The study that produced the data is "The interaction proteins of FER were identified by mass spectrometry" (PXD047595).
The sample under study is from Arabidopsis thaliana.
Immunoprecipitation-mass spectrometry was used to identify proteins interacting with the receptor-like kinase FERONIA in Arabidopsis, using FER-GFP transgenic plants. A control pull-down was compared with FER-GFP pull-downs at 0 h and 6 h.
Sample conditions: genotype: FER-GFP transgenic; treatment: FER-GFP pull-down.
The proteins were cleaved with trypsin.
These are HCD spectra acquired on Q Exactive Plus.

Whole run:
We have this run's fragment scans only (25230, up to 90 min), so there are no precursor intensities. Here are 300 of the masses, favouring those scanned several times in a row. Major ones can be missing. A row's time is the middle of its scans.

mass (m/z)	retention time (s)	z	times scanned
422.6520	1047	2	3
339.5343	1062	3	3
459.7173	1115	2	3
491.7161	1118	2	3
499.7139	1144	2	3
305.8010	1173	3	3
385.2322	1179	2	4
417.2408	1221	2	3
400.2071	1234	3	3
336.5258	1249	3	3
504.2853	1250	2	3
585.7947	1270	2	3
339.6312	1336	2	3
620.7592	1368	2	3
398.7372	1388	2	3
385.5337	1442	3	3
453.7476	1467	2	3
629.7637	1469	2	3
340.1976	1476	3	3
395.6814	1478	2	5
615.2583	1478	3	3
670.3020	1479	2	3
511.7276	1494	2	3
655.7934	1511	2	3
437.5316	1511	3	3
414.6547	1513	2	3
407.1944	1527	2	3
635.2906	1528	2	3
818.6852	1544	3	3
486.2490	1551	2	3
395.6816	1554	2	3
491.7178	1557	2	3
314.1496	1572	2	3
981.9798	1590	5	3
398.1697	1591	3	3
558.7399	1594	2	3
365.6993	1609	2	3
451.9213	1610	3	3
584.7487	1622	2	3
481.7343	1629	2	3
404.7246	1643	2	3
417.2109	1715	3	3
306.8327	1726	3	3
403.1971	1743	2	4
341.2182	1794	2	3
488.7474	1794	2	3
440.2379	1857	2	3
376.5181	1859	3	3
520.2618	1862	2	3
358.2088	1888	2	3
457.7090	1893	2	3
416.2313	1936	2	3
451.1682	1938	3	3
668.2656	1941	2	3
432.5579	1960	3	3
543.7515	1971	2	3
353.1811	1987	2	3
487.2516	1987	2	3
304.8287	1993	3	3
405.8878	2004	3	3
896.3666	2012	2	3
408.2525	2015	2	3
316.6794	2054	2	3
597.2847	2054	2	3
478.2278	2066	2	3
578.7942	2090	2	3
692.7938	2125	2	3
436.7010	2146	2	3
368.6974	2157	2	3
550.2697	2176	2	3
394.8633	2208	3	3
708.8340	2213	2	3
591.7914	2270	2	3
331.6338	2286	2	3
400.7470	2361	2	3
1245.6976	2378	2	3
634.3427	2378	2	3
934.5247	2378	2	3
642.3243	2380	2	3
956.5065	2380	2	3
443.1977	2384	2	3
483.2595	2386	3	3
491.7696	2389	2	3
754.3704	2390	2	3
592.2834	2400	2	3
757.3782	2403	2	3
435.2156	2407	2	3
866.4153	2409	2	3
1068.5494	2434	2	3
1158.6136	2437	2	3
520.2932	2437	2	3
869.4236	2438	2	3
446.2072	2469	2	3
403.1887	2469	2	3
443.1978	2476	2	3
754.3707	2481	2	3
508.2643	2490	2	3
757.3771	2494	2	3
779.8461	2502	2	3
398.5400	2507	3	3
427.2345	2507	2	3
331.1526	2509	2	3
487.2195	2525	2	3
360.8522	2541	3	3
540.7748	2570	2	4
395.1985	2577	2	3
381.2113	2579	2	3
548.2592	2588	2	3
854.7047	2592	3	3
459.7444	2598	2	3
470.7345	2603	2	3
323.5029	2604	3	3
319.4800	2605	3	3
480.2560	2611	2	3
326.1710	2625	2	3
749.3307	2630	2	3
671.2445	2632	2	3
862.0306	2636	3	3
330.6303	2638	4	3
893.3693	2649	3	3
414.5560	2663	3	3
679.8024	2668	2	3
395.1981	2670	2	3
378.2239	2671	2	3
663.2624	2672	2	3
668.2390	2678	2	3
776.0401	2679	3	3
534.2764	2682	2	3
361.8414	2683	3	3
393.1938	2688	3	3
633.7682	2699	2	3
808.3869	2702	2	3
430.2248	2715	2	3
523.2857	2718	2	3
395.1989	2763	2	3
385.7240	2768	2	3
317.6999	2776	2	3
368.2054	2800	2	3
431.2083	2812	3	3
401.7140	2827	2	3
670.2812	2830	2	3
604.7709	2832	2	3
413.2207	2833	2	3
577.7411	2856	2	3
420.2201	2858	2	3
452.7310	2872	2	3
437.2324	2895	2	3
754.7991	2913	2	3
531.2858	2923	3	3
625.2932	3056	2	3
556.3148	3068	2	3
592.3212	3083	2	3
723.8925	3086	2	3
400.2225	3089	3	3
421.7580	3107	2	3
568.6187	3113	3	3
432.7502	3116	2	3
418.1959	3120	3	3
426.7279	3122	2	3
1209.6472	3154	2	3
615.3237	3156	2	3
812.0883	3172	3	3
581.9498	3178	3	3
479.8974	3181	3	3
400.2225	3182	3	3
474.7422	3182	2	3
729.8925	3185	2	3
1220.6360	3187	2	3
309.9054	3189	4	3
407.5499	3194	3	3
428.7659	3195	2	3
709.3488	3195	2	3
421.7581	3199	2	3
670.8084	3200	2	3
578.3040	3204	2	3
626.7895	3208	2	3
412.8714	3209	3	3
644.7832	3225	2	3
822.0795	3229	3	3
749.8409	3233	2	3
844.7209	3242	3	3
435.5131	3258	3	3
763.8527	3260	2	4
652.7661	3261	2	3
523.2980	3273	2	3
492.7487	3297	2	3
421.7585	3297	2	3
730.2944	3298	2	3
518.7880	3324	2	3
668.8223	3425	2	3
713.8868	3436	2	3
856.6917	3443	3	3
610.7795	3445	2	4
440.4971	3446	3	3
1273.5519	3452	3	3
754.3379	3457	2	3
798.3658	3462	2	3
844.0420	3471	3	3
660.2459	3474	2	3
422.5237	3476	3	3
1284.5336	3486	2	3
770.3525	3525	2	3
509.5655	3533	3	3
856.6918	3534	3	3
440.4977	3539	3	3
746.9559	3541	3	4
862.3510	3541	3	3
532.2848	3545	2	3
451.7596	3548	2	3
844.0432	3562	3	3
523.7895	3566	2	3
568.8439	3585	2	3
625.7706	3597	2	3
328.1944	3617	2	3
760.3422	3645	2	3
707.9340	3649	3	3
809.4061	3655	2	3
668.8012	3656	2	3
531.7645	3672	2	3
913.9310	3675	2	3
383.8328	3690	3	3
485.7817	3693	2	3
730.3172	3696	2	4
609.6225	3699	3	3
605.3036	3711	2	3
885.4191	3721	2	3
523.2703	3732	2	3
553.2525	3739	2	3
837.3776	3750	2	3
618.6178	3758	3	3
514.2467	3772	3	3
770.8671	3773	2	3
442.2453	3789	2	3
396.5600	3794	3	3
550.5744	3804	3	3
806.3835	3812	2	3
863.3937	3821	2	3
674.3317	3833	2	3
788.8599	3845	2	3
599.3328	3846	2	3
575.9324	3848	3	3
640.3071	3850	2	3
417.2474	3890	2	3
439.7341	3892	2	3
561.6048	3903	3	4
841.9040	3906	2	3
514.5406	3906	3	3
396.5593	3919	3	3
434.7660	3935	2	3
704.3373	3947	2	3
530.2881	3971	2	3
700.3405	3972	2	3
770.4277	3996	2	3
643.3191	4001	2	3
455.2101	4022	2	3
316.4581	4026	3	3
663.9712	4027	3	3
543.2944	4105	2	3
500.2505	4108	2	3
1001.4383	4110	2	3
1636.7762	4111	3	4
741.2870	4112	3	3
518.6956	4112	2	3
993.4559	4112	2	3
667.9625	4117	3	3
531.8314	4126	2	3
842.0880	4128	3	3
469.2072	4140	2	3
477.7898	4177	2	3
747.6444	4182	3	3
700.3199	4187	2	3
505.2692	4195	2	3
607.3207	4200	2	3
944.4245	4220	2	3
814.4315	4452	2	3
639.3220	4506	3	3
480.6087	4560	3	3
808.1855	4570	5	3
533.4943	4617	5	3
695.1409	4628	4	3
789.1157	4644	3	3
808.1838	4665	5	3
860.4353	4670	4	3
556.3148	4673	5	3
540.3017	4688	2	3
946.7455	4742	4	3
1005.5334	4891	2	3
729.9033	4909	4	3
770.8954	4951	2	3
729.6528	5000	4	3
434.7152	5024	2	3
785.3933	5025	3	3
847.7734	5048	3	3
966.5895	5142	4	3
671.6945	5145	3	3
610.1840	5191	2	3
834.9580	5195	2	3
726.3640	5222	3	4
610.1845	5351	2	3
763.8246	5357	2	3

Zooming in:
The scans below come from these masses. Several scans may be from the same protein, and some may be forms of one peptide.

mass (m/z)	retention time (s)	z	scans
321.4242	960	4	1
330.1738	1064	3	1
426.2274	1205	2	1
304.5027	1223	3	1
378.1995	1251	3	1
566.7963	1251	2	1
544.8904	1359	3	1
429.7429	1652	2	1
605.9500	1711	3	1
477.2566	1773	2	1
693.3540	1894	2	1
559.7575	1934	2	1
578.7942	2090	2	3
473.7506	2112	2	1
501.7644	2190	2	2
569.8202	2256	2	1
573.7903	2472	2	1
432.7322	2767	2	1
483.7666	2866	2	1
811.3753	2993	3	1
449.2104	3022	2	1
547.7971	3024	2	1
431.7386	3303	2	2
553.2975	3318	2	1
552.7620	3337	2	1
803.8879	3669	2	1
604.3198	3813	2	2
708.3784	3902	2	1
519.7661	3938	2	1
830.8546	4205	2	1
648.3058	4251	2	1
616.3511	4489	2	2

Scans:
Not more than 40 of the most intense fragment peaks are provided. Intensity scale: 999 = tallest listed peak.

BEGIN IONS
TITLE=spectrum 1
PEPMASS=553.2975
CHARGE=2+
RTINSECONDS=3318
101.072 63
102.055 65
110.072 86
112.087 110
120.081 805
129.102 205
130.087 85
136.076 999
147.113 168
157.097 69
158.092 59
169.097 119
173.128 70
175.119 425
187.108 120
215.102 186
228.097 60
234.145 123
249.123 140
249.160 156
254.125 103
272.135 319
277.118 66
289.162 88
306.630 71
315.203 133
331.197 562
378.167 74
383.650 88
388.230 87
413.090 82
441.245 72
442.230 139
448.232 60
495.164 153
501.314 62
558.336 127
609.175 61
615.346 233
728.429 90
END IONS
Interpreted peaks: 101.072 = imm(Q) | 129.102 = y1-H2O | 130.087 = y1-NH3 | 136.076 = imm(Y) | 147.113 = y1 | 157.097 = int. GV | 187.108 = a2 | 215.102 = b2 | 234.145 = y2 | 331.197 = y3 | 378.167 = b3 | 441.245 = y4-H2O | 442.230 = y4-NH3 | 615.346 = y6 | 728.429 = y7
Candidate: VDYIGVQPSK
How sure: very high, 99%

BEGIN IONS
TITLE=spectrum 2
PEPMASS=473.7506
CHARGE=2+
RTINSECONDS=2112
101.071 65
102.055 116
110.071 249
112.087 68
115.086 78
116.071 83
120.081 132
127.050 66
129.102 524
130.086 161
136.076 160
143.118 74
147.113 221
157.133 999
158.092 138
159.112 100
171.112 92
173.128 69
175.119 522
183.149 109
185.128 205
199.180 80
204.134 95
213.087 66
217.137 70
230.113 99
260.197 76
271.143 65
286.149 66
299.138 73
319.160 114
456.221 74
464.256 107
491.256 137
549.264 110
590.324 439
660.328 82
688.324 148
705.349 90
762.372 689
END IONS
Interpreted peaks: 101.071 = imm(Q) | 112.087 = imm(R-NH3) | 143.118 = int. IG-CO | 157.133 = a2 | 158.092 = y1-NH3 | 171.112 = int. IG | 175.119 = y1 | 185.128 = b2 | 230.113 = int. TQ | 286.149 = y2-NH3 | 491.256 = y4 | 590.324 = y5 | 688.324 = y6-NH3 | 705.349 = y6 | 762.372 = y7
Candidate: AIGDVSTQR
How sure: very high, 99%

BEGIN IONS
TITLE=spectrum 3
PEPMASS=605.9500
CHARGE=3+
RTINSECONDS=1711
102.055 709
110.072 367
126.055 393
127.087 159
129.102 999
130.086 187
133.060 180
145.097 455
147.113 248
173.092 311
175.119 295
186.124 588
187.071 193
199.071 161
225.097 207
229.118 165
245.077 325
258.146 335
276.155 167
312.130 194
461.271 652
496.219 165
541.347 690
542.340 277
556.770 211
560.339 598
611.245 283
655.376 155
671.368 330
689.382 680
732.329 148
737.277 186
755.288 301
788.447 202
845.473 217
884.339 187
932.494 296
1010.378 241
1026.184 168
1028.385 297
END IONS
Interpreted peaks: 102.055 = imm(E) | 110.072 = imm(H) | 129.102 = y1-H2O | 130.086 = y1-NH3 | 147.113 = y1 | 186.124 = int. GK | 187.071 = int. GE | 225.097 = int. SH | 229.118 = int. VE | 245.077 = int. ED | 258.146 = y2-H2O | 276.155 = y2 | 461.271 = y4 | 496.219 = b5 | 542.340 = y5-H2O | 560.339 = y5 | 611.245 = b6 | 671.368 = y6-H2O | 689.382 = y6 | 737.277 = b8-H2O | 755.288 = b8 | 788.447 = y7 | 845.473 = y8 | 884.339 = b9 | 932.494 = y9 | 1010.378 = b11-H2O | 1028.385 = b11
Candidate: AASHEDSGESGVEVGKEK
How sure: very high, 99%

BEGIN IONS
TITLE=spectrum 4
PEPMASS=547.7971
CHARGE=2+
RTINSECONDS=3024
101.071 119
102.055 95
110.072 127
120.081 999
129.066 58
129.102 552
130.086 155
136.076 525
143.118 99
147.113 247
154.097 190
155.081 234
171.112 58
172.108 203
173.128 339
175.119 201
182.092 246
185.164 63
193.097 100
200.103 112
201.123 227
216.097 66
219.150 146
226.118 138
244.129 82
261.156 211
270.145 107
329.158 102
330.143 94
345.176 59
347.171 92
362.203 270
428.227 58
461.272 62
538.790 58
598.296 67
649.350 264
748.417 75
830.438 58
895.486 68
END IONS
Interpreted peaks: 101.071 = a1 | 120.081 = imm(F) | 129.102 = y1-H2O | 130.086 = y1-NH3 | 147.113 = y1 | 172.108 = a2 | 173.128 = int. VT-CO | 182.092 = b2-H2O | 200.103 = b2 | 201.123 = int. VT | 216.097 = int. TN | 244.129 = y2-NH3 | 261.156 = y2 | 329.158 = b3-H2O | 330.143 = b3-NH3 | 345.176 = y3-NH3 | 347.171 = b3 | 362.203 = y3 | 428.227 = b4-H2O | 461.272 = y4 | 538.790 = prec-H2O(2+) | 649.350 = y6 | 748.417 = y7 | 895.486 = y8
Candidate: QAFVTSVTNK
How sure: very high, 99%

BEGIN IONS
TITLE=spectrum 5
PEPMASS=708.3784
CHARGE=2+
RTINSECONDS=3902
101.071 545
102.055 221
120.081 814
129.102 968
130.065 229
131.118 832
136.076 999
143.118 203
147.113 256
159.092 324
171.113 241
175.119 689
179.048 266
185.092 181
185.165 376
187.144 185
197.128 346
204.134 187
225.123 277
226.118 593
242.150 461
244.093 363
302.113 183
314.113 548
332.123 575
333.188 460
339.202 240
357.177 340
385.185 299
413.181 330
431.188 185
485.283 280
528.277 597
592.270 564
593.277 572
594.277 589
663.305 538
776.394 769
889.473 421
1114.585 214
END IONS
Interpreted peaks: 101.071 = imm(Q) | 175.119 = y1 | 187.144 = a2 | 197.128 = b2-H2O | 333.188 = y3 | 339.202 = int. PQL | 431.188 = y4-NH3 | 592.270 = y6 | 663.305 = y7 | 776.394 = y8 | 889.473 = y9 | 1114.585 = y11
Candidate: LTSPQLLASGDGTR
How sure: very high, 99%

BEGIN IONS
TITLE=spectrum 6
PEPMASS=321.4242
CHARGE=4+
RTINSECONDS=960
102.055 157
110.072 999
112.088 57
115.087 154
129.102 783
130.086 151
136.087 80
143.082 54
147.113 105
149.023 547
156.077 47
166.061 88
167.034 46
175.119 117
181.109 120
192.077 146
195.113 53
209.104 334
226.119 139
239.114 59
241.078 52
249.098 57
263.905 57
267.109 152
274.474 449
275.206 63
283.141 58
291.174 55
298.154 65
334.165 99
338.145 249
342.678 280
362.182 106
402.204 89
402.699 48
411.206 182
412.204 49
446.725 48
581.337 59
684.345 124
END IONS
Interpreted peaks: 102.055 = imm(E) | 110.072 = imm(H) | 129.102 = y1-H2O | 130.086 = y1-NH3 | 147.113 = y1 | 181.109 = a2 | 209.104 = b2 | 226.119 = b4(2+) | 275.206 = y2 | 338.145 = b3
Candidate: AHELKEEGNKK
How sure: very high, 99%

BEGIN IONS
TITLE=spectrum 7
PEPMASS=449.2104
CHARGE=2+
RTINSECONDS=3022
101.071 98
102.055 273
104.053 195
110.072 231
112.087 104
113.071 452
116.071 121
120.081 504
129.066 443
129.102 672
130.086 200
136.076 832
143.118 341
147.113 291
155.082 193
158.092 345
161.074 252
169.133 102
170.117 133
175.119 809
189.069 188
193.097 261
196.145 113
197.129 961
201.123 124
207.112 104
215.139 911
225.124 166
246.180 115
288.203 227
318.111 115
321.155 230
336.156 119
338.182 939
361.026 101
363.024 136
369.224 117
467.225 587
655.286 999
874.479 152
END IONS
Interpreted peaks: 102.055 = a1 | 104.053 = imm(M) | 112.087 = imm(R-NH3) | 136.076 = imm(Y) | 158.092 = y1-NH3 | 161.074 = int. GM-CO | 175.119 = y1 | 189.069 = int. GM | 215.139 = a2 | 225.124 = b2-H2O | 318.111 = int. GME | 321.155 = y2-NH3 | 338.182 = y2 | 467.225 = y3 | 655.286 = y5
Candidate: EIGMEYR
How sure: high, 95%

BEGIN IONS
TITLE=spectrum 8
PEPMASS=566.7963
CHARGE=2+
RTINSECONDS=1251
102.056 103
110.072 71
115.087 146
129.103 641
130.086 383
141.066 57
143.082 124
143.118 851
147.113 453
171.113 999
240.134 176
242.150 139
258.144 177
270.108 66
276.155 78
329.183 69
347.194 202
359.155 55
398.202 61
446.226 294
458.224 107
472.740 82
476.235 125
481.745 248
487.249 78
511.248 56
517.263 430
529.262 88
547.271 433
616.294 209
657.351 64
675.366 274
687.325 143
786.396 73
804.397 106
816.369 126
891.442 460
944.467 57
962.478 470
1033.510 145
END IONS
Interpreted peaks: 102.056 = imm(E) | 115.087 = int. AA-CO | 129.103 = y1-H2O | 130.086 = y1-NH3 | 143.082 = int. AA | 143.118 = a2 | 147.113 = y1 | 171.113 = b2 | 242.150 = b3 | 258.144 = y2-H2O | 276.155 = y2 | 329.183 = b4 | 347.194 = y3 | 359.155 = int. AASE | 446.226 = y8(2+) | 458.224 = b5 | 472.740 = y9-H2O(2+) | 476.235 = y4 | 481.745 = y9(2+) | 517.263 = y10(2+) | 529.262 = y5-H2O | 547.271 = y5 | 657.351 = b7 | 675.366 = y6 | 786.396 = b8 | 804.397 = y7 | 891.442 = y8 | 944.467 = y9-H2O | 962.478 = y9 | 1033.510 = y10
Candidate: VAASEKAEAEK
How sure: very high, 99%

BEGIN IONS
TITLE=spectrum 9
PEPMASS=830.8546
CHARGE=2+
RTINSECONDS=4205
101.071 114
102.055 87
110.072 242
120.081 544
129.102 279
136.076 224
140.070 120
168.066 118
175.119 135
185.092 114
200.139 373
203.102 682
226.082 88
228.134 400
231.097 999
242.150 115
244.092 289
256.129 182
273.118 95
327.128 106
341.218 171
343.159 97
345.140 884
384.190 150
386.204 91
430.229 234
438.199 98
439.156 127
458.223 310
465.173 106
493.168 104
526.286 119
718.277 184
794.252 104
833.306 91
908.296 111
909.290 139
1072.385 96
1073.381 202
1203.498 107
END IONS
Interpreted peaks: 101.071 = imm(Q) | 102.055 = imm(E) | 110.072 = imm(H) | 120.081 = imm(F) | 200.139 = int. NL-CO | 203.102 = a2 | 226.082 = int. EN-H2O | 228.134 = int. NL | 231.097 = b2 | 242.150 = int. IQ | 244.092 = int. EN | 327.128 = b3-H2O | 341.218 = int. NLI | 345.140 = b3 | 430.229 = a4 | 439.156 = int. EDHG | 458.223 = b4 | 718.277 = y6 | 833.306 = y7 | 1073.381 = y9-NH3 | 1203.498 = y10
Candidate: TENLIQEDHGEDNF
How sure: moderate, 80%

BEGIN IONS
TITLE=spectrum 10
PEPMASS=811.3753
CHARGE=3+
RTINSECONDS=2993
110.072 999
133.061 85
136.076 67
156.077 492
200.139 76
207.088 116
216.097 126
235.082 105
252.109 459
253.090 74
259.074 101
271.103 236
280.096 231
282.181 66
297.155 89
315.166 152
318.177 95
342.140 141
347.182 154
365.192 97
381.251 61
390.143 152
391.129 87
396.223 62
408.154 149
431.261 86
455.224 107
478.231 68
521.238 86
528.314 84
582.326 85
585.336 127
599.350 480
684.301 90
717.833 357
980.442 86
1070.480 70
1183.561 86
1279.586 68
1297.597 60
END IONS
Interpreted peaks: none made
Candidate: no reliable match

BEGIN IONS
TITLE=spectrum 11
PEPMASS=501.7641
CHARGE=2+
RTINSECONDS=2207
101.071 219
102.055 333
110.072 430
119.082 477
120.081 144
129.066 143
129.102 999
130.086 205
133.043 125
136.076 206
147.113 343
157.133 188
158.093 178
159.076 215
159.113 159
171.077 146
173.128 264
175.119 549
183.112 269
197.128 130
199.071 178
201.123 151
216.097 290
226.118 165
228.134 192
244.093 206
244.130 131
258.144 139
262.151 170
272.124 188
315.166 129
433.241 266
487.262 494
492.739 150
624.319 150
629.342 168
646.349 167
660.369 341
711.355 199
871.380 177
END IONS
Interpreted peaks: 101.071 = imm(Q) | 102.055 = imm(E) | 129.102 = y1-H2O | 130.086 = y1-NH3 | 147.113 = y1 | 216.097 = a2 | 244.093 = b2 | 258.144 = y5-NH3(2+) | 315.166 = y3-NH3 | 433.241 = y4 | 646.349 = y6
Candidate: NELNVTQGK
How sure: very high, 98%

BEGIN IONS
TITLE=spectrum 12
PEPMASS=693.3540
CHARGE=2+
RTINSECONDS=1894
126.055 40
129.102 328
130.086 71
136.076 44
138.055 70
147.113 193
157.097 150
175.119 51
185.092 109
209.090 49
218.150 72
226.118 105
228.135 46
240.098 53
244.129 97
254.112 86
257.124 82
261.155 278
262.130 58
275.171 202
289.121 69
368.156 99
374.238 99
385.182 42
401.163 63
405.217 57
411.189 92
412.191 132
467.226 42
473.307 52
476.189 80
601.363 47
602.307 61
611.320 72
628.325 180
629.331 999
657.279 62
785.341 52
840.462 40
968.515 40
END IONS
Interpreted peaks: 129.102 = y1-H2O | 130.086 = y1-NH3 | 147.113 = y1 | 157.097 = a2 | 185.092 = b2 | 244.129 = a3 | 254.112 = b3-H2O | 261.155 = y2 | 374.238 = y3 | 385.182 = int. QQQ | 401.163 = b4 | 473.307 = y4 | 601.363 = y5 | 657.279 = b6 | 785.341 = b7 | 840.462 = y7-NH3 | 968.515 = y8-NH3
Candidate: PSSEQQQQVINK
How sure: very high, 99%

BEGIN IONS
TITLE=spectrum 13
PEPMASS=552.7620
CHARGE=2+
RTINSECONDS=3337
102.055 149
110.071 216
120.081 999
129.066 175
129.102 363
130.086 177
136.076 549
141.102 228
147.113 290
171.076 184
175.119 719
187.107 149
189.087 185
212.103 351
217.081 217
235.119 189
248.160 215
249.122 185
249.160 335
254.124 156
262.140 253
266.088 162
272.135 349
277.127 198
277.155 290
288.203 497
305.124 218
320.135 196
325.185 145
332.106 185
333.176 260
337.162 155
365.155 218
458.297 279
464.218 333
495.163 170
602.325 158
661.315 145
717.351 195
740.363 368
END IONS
Interpreted peaks: 102.055 = imm(E) | 175.119 = y1 | 288.203 = y2 | 661.315 = y5
Candidate: NSELEEDLR
How sure: high, 90%

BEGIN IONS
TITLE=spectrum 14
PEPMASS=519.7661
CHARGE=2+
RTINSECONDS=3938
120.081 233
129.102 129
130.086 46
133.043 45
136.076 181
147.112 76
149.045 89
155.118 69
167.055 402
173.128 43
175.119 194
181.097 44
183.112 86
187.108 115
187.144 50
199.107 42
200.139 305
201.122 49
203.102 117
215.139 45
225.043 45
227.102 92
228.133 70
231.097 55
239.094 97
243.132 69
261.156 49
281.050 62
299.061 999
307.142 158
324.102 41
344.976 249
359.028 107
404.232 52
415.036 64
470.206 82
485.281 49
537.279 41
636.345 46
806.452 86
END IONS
Interpreted peaks: 129.102 = y1-H2O | 130.086 = y1-NH3 | 133.043 = imm(C(cam)) | 136.076 = imm(Y) | 147.112 = y1 | 200.139 = a2 | 228.133 = b2 | 307.142 = y2 | 470.206 = y3
Candidate: NLIEVYC(cam)K
How sure: high, 95%

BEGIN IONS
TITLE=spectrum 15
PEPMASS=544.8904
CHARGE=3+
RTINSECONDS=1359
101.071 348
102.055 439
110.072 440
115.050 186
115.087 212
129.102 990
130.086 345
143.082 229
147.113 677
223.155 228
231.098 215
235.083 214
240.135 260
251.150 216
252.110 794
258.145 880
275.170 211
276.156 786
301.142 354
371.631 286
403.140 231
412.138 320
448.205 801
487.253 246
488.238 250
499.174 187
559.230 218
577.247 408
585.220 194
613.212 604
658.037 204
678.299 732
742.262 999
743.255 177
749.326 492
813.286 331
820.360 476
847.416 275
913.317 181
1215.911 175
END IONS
Interpreted peaks: 102.055 = imm(E) | 110.072 = imm(H) | 115.087 = int. AA-CO | 129.102 = y1-H2O | 130.086 = y1-NH3 | 143.082 = int. AA | 147.113 = y1 | 231.098 = int. TE | 235.083 = b2-NH3 | 252.110 = b2 | 258.145 = y2-H2O | 276.156 = y2 | 371.631 = b6(2+) | 412.138 = b3 | 448.205 = y4 | 499.174 = b4 | 559.230 = y5-H2O | 577.247 = y5 | 585.220 = a5 | 613.212 = b5 | 678.299 = y6 | 742.262 = b6 | 749.326 = y7 | 813.286 = b7 | 820.360 = y8
Candidate: NHC(cam)SNEAAATEGDEK
How sure: very high, 99%

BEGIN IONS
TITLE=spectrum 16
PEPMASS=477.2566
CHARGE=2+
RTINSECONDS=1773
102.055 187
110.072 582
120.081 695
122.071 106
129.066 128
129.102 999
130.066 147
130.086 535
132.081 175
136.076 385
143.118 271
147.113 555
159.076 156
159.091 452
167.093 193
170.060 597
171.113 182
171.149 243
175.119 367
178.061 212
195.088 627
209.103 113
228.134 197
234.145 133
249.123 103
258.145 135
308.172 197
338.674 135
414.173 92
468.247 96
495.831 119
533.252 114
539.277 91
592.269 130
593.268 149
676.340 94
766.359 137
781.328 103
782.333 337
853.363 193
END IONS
Interpreted peaks: 102.055 = imm(E) | 110.072 = imm(H) | 129.102 = y1-H2O | 130.086 = y1-NH3 | 147.113 = y1 | 167.093 = a2 | 195.088 = b2 | 258.145 = y2-H2O | 308.172 = b3 | 468.247 = prec-H2O(2+) | 533.252 = y5
Candidate: GHLLAGEEK
How sure: very high, 98%

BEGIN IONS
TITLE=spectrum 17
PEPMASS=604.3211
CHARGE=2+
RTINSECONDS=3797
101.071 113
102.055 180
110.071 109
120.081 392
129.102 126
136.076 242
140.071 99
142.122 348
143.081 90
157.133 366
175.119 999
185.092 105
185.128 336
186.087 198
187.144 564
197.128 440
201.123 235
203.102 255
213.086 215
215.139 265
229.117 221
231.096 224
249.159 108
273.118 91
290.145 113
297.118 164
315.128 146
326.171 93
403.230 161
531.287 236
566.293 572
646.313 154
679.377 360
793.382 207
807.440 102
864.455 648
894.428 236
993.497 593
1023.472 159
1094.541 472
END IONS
Interpreted peaks: 101.071 = imm(Q) | 102.055 = imm(E) | 136.076 = imm(Y) | 175.119 = y1 | 186.087 = int. GQ | 187.144 = a2 | 197.128 = b2-H2O | 201.123 = int. ID-CO | 203.102 = int. TE-CO | 213.086 = int. TE-H2O | 215.139 = b2 | 229.117 = int. ID | 231.096 = int. TE | 273.118 = y2-NH3 | 290.145 = y2 | 297.118 = int. EGQ-H2O | 315.128 = int. EGQ | 326.171 = b3-H2O | 403.230 = y3 | 566.293 = y4 | 679.377 = y5 | 807.440 = y6 | 864.455 = y7 | 993.497 = y8 | 1094.541 = y9
Candidate: ITEGQIYIDR
How sure: very high, 99%

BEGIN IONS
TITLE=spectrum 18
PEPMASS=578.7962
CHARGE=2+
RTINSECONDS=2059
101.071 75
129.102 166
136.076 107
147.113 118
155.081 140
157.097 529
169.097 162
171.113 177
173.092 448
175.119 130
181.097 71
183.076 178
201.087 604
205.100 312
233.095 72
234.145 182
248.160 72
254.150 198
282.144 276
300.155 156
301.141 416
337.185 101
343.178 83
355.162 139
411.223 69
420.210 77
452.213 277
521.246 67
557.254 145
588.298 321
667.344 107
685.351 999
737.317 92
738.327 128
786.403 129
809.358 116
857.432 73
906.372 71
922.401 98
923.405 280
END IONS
Interpreted peaks: 129.102 = y1-H2O | 147.113 = y1 | 169.097 = int. PA | 171.113 = int. AV | 173.092 = a2 | 183.076 = b2-H2O | 201.087 = b2 | 234.145 = y2 | 282.144 = b3-H2O | 300.155 = b3 | 337.185 = int. PPAA | 343.178 = y7(2+) | 355.162 = int. PAAD | 420.210 = y4 | 452.213 = int. PPAAD | 588.298 = y6 | 667.344 = y7-H2O | 685.351 = y7 | 786.403 = y8 | 857.432 = y9
Candidate: EAVATPPAADSK
How sure: very high, 99%

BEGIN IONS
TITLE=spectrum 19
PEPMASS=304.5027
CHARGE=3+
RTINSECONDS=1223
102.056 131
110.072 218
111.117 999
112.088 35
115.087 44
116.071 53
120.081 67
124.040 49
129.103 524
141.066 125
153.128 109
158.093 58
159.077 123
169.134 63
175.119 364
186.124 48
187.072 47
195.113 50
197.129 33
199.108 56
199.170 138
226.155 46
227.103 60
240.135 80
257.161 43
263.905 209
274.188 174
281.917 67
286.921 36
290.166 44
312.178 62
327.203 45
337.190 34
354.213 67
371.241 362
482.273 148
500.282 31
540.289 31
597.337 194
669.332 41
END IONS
Interpreted peaks: 102.056 = imm(E) | 112.088 = imm(R-NH3) | 158.093 = y1-NH3 | 159.077 = a2 | 175.119 = y1 | 186.124 = y3(2+) | 187.072 = b2 | 257.161 = y2-NH3 | 274.188 = y2 | 290.166 = y5-H2O(2+) | 354.213 = y3-NH3 | 371.241 = y3 | 482.273 = y4-H2O | 500.282 = y4 | 597.337 = y5
Candidate: GEKPEPVR
How sure: very high, 99%

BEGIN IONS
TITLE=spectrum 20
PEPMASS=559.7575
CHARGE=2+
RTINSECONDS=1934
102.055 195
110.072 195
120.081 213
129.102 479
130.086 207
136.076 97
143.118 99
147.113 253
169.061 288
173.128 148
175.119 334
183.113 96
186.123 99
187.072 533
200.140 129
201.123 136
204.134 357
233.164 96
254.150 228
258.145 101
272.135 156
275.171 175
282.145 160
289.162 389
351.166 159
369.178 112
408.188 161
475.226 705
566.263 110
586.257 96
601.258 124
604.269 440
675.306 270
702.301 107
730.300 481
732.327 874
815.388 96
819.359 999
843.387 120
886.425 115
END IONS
Interpreted peaks: 102.055 = a1 | 169.061 = b2-H2O | 173.128 = int. LS-CO | 175.119 = y1 | 183.113 = int. LS-H2O | 187.072 = b2 | 201.123 = int. LS | 258.145 = int. GLS | 272.135 = y2-NH3 | 282.145 = b3-H2O | 289.162 = y2 | 369.178 = b4-H2O | 475.226 = y4 | 586.257 = y5-H2O | 604.269 = y5 | 675.306 = y6 | 732.327 = y7 | 819.359 = y8
Candidate: EGLSGAEGENR
How sure: very high, 99%

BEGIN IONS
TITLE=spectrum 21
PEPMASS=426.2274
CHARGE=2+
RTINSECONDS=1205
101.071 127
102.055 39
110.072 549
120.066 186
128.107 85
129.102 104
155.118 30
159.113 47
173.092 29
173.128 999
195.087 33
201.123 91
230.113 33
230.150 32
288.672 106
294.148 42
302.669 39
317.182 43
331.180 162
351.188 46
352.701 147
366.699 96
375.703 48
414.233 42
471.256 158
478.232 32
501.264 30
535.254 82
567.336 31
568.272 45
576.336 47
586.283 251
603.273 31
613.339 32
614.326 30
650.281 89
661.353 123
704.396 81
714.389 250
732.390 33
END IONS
Interpreted peaks: 102.055 = y1-H2O | 110.072 = imm(H) | 120.066 = y1 | 173.092 = y2-H2O | 195.087 = b2 | 230.113 = y3-H2O | 302.669 = b6(2+) | 331.180 = b7(2+) | 351.188 = b3 | 366.699 = b8(2+) | 501.264 = y6 | 661.353 = b7 | 704.396 = a8 | 714.389 = y8 | 732.390 = b8
Candidate: HGRPGVGAT
How sure: very high, 99%

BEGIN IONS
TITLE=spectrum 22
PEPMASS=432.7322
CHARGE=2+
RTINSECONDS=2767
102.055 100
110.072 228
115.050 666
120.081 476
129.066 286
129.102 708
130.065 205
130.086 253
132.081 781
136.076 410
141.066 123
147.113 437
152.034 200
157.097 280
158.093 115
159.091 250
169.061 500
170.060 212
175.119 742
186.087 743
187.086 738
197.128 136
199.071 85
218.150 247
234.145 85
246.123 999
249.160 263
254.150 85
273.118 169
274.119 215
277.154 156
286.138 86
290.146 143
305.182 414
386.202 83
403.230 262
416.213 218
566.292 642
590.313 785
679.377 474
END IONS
Against scan 17, this peptide measures about 343.18 Da lighter. Recurring here: scan 17's y1, y2, y3, y4 and y5.
Interpreted peaks: 136.076 = imm(Y) | 158.093 = a2 | 169.061 = b2-NH3 | 175.119 = y1 | 186.087 = b2 | 273.118 = y2-NH3 | 290.146 = y2 | 386.202 = y3-NH3 | 403.230 = y3 | 566.292 = y4 | 679.377 = y5
Candidate: GQIYIDR
How sure: very high, 99%

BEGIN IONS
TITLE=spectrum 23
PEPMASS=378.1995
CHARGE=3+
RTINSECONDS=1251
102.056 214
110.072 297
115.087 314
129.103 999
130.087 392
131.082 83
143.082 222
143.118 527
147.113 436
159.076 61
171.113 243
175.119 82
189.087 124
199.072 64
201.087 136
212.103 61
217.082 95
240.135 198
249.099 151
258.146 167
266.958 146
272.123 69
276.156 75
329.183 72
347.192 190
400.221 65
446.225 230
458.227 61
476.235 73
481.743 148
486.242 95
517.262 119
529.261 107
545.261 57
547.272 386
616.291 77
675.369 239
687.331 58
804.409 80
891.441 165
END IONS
The same neutral mass as scan 8, in a different charge state and at about the same time. Shared peaks include scan 8's y4, y5, y6, y7, y8, y8(2+), y9(2+) and y10(2+).
Interpreted peaks: 102.056 = imm(E) | 115.087 = int. AA-CO | 129.103 = y1-H2O | 130.087 = y1-NH3 | 131.082 = int. AS-CO | 143.082 = int. AA | 143.118 = a2 | 147.113 = y1 | 159.076 = int. AS | 171.113 = b2 | 189.087 = int. SE-CO | 199.072 = int. SE-H2O | 201.087 = int. AE | 217.082 = int. SE | 258.146 = y2-H2O | 272.123 = int. AEA | 276.156 = y2 | 329.183 = b4 | 347.192 = y3 | 400.221 = int. KAEA | 446.225 = y8(2+) | 458.227 = b5 | 476.235 = y4 | 481.743 = y9(2+) | 517.262 = y10(2+) | 529.261 = y5-H2O | 547.272 = y5 | 675.369 = y6 | 804.409 = y7 | 891.441 = y8
Candidate: VAASEKAEAEK
How sure: very high, 99%

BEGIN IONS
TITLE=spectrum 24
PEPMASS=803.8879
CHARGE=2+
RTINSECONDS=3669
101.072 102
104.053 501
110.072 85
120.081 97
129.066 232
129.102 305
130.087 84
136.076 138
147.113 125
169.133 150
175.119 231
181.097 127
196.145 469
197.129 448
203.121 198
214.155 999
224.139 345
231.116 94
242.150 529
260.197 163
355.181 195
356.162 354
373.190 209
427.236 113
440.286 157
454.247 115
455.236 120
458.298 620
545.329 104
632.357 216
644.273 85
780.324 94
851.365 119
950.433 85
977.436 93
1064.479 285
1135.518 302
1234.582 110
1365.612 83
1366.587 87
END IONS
Interpreted peaks: 101.072 = a1 | 104.053 = imm(M) | 129.102 = y1-H2O | 130.087 = y1-NH3 | 147.113 = y1 | 203.121 = int. MV-CO | 214.155 = a2 | 224.139 = b2-H2O | 231.116 = int. MV | 242.150 = b2 | 260.197 = y2 | 355.181 = b3-H2O | 356.162 = b3-NH3 | 373.190 = b3 | 440.286 = y4-H2O | 454.247 = b4-H2O | 455.236 = b4-NH3 | 458.298 = y4 | 545.329 = y5 | 632.357 = y6 | 977.436 = y9 | 1064.479 = y10 | 1135.518 = y11 | 1234.582 = y12 | 1365.612 = y13
Candidate: QIMVASDDDSSPTLK
How sure: very high, 99%

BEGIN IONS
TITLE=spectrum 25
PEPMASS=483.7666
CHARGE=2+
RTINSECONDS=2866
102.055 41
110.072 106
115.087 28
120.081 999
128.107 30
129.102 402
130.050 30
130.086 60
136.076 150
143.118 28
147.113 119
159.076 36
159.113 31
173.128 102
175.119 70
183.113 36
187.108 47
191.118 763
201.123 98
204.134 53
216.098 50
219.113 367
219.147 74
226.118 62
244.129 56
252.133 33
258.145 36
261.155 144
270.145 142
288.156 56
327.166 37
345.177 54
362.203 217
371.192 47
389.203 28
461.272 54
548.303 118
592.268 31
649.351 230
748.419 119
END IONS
Relative to scan 4, the neutral mass is about 128.06 Da lighter. Recurring here: scan 4's y1, y2, y3, y4, y6 and y7. Shifted by that mass: that scan's b3 to 219.113 (b2 here).
Interpreted peaks: 120.081 = imm(F) | 129.102 = y1-H2O | 130.086 = y1-NH3 | 147.113 = y1 | 159.113 = int. SV-CO | 173.128 = int. VT-CO | 183.113 = int. VT-H2O | 187.108 = int. SV | 191.118 = a2 | 201.123 = int. VT | 216.098 = int. TN | 219.113 = b2 | 244.129 = y2-NH3 | 261.155 = y2 | 270.145 = int. VTS-H2O | 288.156 = int. VTS | 345.177 = y3-NH3 | 362.203 = y3 | 389.203 = int. TSVT | 461.272 = y4 | 548.303 = y5 | 649.351 = y6 | 748.419 = y7
Candidate: AFVTSVTNK
How sure: very high, 99%

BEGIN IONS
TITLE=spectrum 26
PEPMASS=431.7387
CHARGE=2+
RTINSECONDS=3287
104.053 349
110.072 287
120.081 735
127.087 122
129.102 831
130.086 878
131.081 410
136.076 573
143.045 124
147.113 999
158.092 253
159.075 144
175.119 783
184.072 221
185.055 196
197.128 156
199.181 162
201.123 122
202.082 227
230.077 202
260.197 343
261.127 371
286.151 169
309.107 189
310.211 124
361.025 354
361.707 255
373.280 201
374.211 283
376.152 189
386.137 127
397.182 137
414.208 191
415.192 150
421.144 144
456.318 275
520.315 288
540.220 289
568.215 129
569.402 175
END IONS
Interpreted peaks: 104.053 = imm(M) | 129.102 = y1-H2O | 130.086 = y1-NH3 | 147.113 = y1 | 260.197 = y2 | 373.280 = y3 | 374.211 = int. M(ox)IL | 376.152 = int. LDM(ox) | 456.318 = y4-CH4SO | 520.315 = y4
Candidate: NLDM(ox)ILK
How sure: high, 95%

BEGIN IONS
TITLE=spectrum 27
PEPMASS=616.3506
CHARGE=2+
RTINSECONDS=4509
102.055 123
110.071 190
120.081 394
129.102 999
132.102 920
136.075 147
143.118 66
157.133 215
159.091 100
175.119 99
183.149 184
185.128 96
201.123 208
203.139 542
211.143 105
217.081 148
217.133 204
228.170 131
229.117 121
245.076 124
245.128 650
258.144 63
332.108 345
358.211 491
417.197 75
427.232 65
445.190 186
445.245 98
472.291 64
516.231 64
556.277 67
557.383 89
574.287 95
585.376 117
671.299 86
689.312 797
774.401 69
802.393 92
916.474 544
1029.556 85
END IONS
Interpreted peaks: 102.055 = imm(E) | 120.081 = imm(F) | 132.102 = y1 | 185.128 = y2-H2O | 203.139 = y2 | 211.143 = b2-NH3 | 228.170 = b2 | 332.108 = int. SED | 358.211 = int. PFI | 445.190 = int. ISED | 445.245 = int. PFIS | 472.291 = b4 | 557.383 = a5 | 574.287 = int. PFISE | 585.376 = b5 | 689.312 = int. PFISED | 916.474 = b8 | 1029.556 = b9
Candidate: KVPFISEDIAL
How sure: very high, 99%

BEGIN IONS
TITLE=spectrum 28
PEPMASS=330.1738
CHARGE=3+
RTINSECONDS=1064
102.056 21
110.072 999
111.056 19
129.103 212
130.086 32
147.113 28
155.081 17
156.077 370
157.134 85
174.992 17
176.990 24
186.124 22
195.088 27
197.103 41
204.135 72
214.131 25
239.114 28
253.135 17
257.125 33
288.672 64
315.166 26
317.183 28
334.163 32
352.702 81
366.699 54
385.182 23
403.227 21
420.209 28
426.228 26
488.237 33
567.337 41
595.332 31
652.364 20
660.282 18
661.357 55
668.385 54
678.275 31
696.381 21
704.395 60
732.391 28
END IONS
Relative to scan 21, the neutral mass is about 137.06 Da heavier. Shared peaks include that scan's b2, b7, b8 and b8(2+). Shifted by that mass: that scan's y1 to 257.125 (y2 here).
Interpreted peaks: 110.072 = imm(H) | 155.081 = int. PG | 156.077 = y1 | 195.088 = b2 | 214.131 = int. GR | 239.114 = y2-H2O | 253.135 = b5(2+) | 257.125 = y2 | 334.163 = b3-NH3 | 366.699 = b8(2+) | 385.182 = y4 | 426.228 = y9(2+) | 488.237 = b5-NH3 | 661.357 = b7 | 704.395 = a8 | 732.391 = b8
Candidate: HGRPGVGATH
How sure: very high, 99%

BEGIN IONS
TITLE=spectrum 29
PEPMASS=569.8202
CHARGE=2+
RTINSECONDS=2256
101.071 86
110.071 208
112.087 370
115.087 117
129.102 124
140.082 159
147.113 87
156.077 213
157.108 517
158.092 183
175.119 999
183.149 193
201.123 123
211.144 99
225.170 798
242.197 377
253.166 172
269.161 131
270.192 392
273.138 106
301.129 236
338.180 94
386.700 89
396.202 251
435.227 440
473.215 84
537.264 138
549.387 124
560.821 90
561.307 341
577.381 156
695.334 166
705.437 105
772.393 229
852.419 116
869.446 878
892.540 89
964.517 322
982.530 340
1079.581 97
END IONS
Interpreted peaks: 101.071 = imm(Q) | 112.087 = imm(R-NH3) | 157.108 = y1-H2O | 158.092 = y1-NH3 | 175.119 = y1 | 183.149 = int. LP-CO | 211.144 = int. LP | 242.197 = a2 | 253.166 = b2-NH3 | 270.192 = b2 | 386.700 = y7(2+) | 435.227 = y8(2+) | 549.387 = a5 | 561.307 = prec-NH3(2+) | 577.381 = b5 | 705.437 = b6 | 772.393 = y7 | 852.419 = y8-NH3 | 869.446 = y8 | 964.517 = b9 | 982.530 = y9
Candidate: RLPPIQSGDR
How sure: very high, 99%

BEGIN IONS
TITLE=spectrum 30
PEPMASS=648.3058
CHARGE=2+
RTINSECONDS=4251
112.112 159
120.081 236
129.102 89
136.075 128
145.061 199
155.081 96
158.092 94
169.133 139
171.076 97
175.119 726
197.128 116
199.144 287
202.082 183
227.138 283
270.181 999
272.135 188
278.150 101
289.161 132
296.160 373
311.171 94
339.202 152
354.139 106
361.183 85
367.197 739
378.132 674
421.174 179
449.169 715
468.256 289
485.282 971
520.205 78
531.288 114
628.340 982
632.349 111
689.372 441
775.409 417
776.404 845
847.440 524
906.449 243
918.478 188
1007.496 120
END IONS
Interpreted peaks: 120.081 = imm(F) | 145.061 = b2 | 158.092 = y1-NH3 | 175.119 = y1 | 202.082 = b3 | 272.135 = y2-H2O | 339.202 = int. PGIA | 361.183 = y3 | 531.288 = y5 | 628.340 = y6 | 775.409 = y7 | 906.449 = y8 | 1007.496 = y9
Candidate: SGGSTMFPGIADR
How sure: very high, 99%

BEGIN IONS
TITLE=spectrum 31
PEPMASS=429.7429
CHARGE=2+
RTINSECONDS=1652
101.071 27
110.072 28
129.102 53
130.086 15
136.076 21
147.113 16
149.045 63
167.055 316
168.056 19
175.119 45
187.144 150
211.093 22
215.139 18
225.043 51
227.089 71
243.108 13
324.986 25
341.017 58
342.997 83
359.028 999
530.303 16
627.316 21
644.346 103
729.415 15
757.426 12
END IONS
Interpreted peaks: 101.071 = imm(Q) | 175.119 = y1 | 187.144 = a2 | 215.139 = b2 | 530.303 = y4 | 627.316 = y5-NH3 | 644.346 = y5 | 757.426 = y6
Candidate: TLNQQVR
How sure: high, 85%

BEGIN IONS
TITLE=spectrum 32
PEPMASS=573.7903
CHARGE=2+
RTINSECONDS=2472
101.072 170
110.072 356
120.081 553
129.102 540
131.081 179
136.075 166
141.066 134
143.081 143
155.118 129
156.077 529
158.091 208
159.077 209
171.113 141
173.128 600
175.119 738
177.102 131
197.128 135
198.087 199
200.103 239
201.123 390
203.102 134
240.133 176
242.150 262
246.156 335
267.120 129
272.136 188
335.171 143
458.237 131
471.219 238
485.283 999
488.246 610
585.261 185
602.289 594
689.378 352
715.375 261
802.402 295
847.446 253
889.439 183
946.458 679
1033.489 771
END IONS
Interpreted peaks: 158.091 = y1-NH3 | 173.128 = a2 | 175.119 = y1 | 201.123 = b2 | 240.133 = b3-H2O | 471.219 = y4-NH3 | 488.246 = y4 | 585.261 = y5-NH3 | 602.289 = y5 | 715.375 = y6 | 802.402 = y7 | 889.439 = y8 | 946.458 = y9 | 1033.489 = y10
Candidate: ISGSSINPSER
How sure: very high, 99%

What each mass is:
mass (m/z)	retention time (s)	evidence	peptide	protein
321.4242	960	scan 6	AHELKEEGNKK	CLMP1
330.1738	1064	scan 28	HGRPGVGATH	RPS15A (or a close relative)
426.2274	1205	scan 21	HGRPGVGAT	RPS15A (or a close relative)
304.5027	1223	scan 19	GEKPEPVR	RPS15A (or a close relative)
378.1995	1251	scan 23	VAASEKAEAEK	HIR3
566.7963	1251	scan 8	VAASEKAEAEK	HIR3
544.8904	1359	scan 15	NHC(cam)SNEAAATEGDEK	CLMP1
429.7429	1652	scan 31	TLNQQVR	GLL23
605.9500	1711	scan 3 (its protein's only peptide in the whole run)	AASHEDSGESGVEVGKEK	FAX3 (rests on one peptide)
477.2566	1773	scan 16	GHLLAGEEK	At2g17695
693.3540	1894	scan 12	PSSEQQQQVINK	At2g17695
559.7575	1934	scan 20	EGLSGAEGENR	AHA3
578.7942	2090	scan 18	EAVATPPAADSK	At1g30230 (or a close relative)
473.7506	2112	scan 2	AIGDVSTQR	Uncharacterized protein (A0A654EU67)
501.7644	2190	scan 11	NELNVTQGK	WIT1/2 N-terminal helical bundle domain-containing protein (A0A178VW20)
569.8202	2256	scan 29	RLPPIQSGDR	rps18
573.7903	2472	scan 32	ISGSSINPSER	VHA-B3 (or a close relative)
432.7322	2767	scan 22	GQIYIDR	VHA-B3 (or a close relative)
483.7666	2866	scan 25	AFVTSVTNK	GLL23 (or a close relative)
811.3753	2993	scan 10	not assigned	-
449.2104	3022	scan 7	EIGMEYR	VHA-B3 (or a close relative)
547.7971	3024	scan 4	QAFVTSVTNK	GLL23 (or a close relative)
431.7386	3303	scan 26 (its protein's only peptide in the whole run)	NLDM(ox)ILK	UGT90A1 (rests on one peptide)
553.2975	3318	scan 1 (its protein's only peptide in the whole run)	VDYIGVQPSK	RPS5A (rests on one peptide)
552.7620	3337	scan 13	NSELEEDLR	WIT1/2 N-terminal helical bundle domain-containing protein (A0A178VW20)
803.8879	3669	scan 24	QIMVASDDDSSPTLK	SEC31B
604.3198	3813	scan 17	ITEGQIYIDR	VHA-B3 (or a close relative)
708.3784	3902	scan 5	LTSPQLLASGDGTR	Uncharacterized protein (A0A654EU67)
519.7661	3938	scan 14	NLIEVYC(cam)K	AHA3
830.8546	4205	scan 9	TENLIQEDHGEDNF (uncertain)	VHA-B3, if the peptide is right
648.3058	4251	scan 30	SGGSTMFPGIADR	ACT7
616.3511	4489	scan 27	KVPFISEDIAL	PSAN

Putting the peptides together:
- Scans 2 and 5: 2 peptides of Uncharacterized protein (AN1_LOCUS6532, A0A654EU67). These scans cover residues 199-207 and 280-293 of its 415 residues.
- Scans 4, 25 and 31: 3 peptides of Inactive GDSL esterase/lipase-like protein 23 (GLL23, Q8W4H8). These scans cover residues 128-134 and 179-188 of its 386 residues. 2 of the peptides could also come from a close relative.
- Scans 6 and 15: 2 peptides of Protein CLMP1 (CLMP1, O48802). These scans cover residues 51-61 and 732-746 of its 751 residues.
- Scans 7, 17, 22 and 32: 4 peptides of V-type proton ATPase subunit B3 (VHA-B3, Q8W4E2). These scans cover residues 14-20, 125-135 and 349-358 of its 487 residues. Each could also come from a close relative. Scan 9 may belong here too.
- Scans 11 and 13: 2 peptides of WIT1/2 N-terminal helical bundle domain-containing protein (AXX17_At2g28560, A0A178VW20). These scans cover residues 580-588 and 739-747 of its 1333 residues.
- Scans 12 and 16: 2 peptides of UPF0548 protein At2g17695 (At2g17695, Q8GXB1). These scans cover residues 9-20 and 142-150 of its 205 residues.
- Scans 14 and 20: 2 peptides of ATPase 3, plasma membrane-type (AHA3, P20431). These scans cover residues 32-42 and 345-352 of its 949 residues.
- Scans 19, 21 and 28: 3 peptides of Small ribosomal subunit protein uS19u (RPS15A, Q08112). These scans cover residues 77-84 and 135-144 of its 152 residues. Each could also come from a close relative.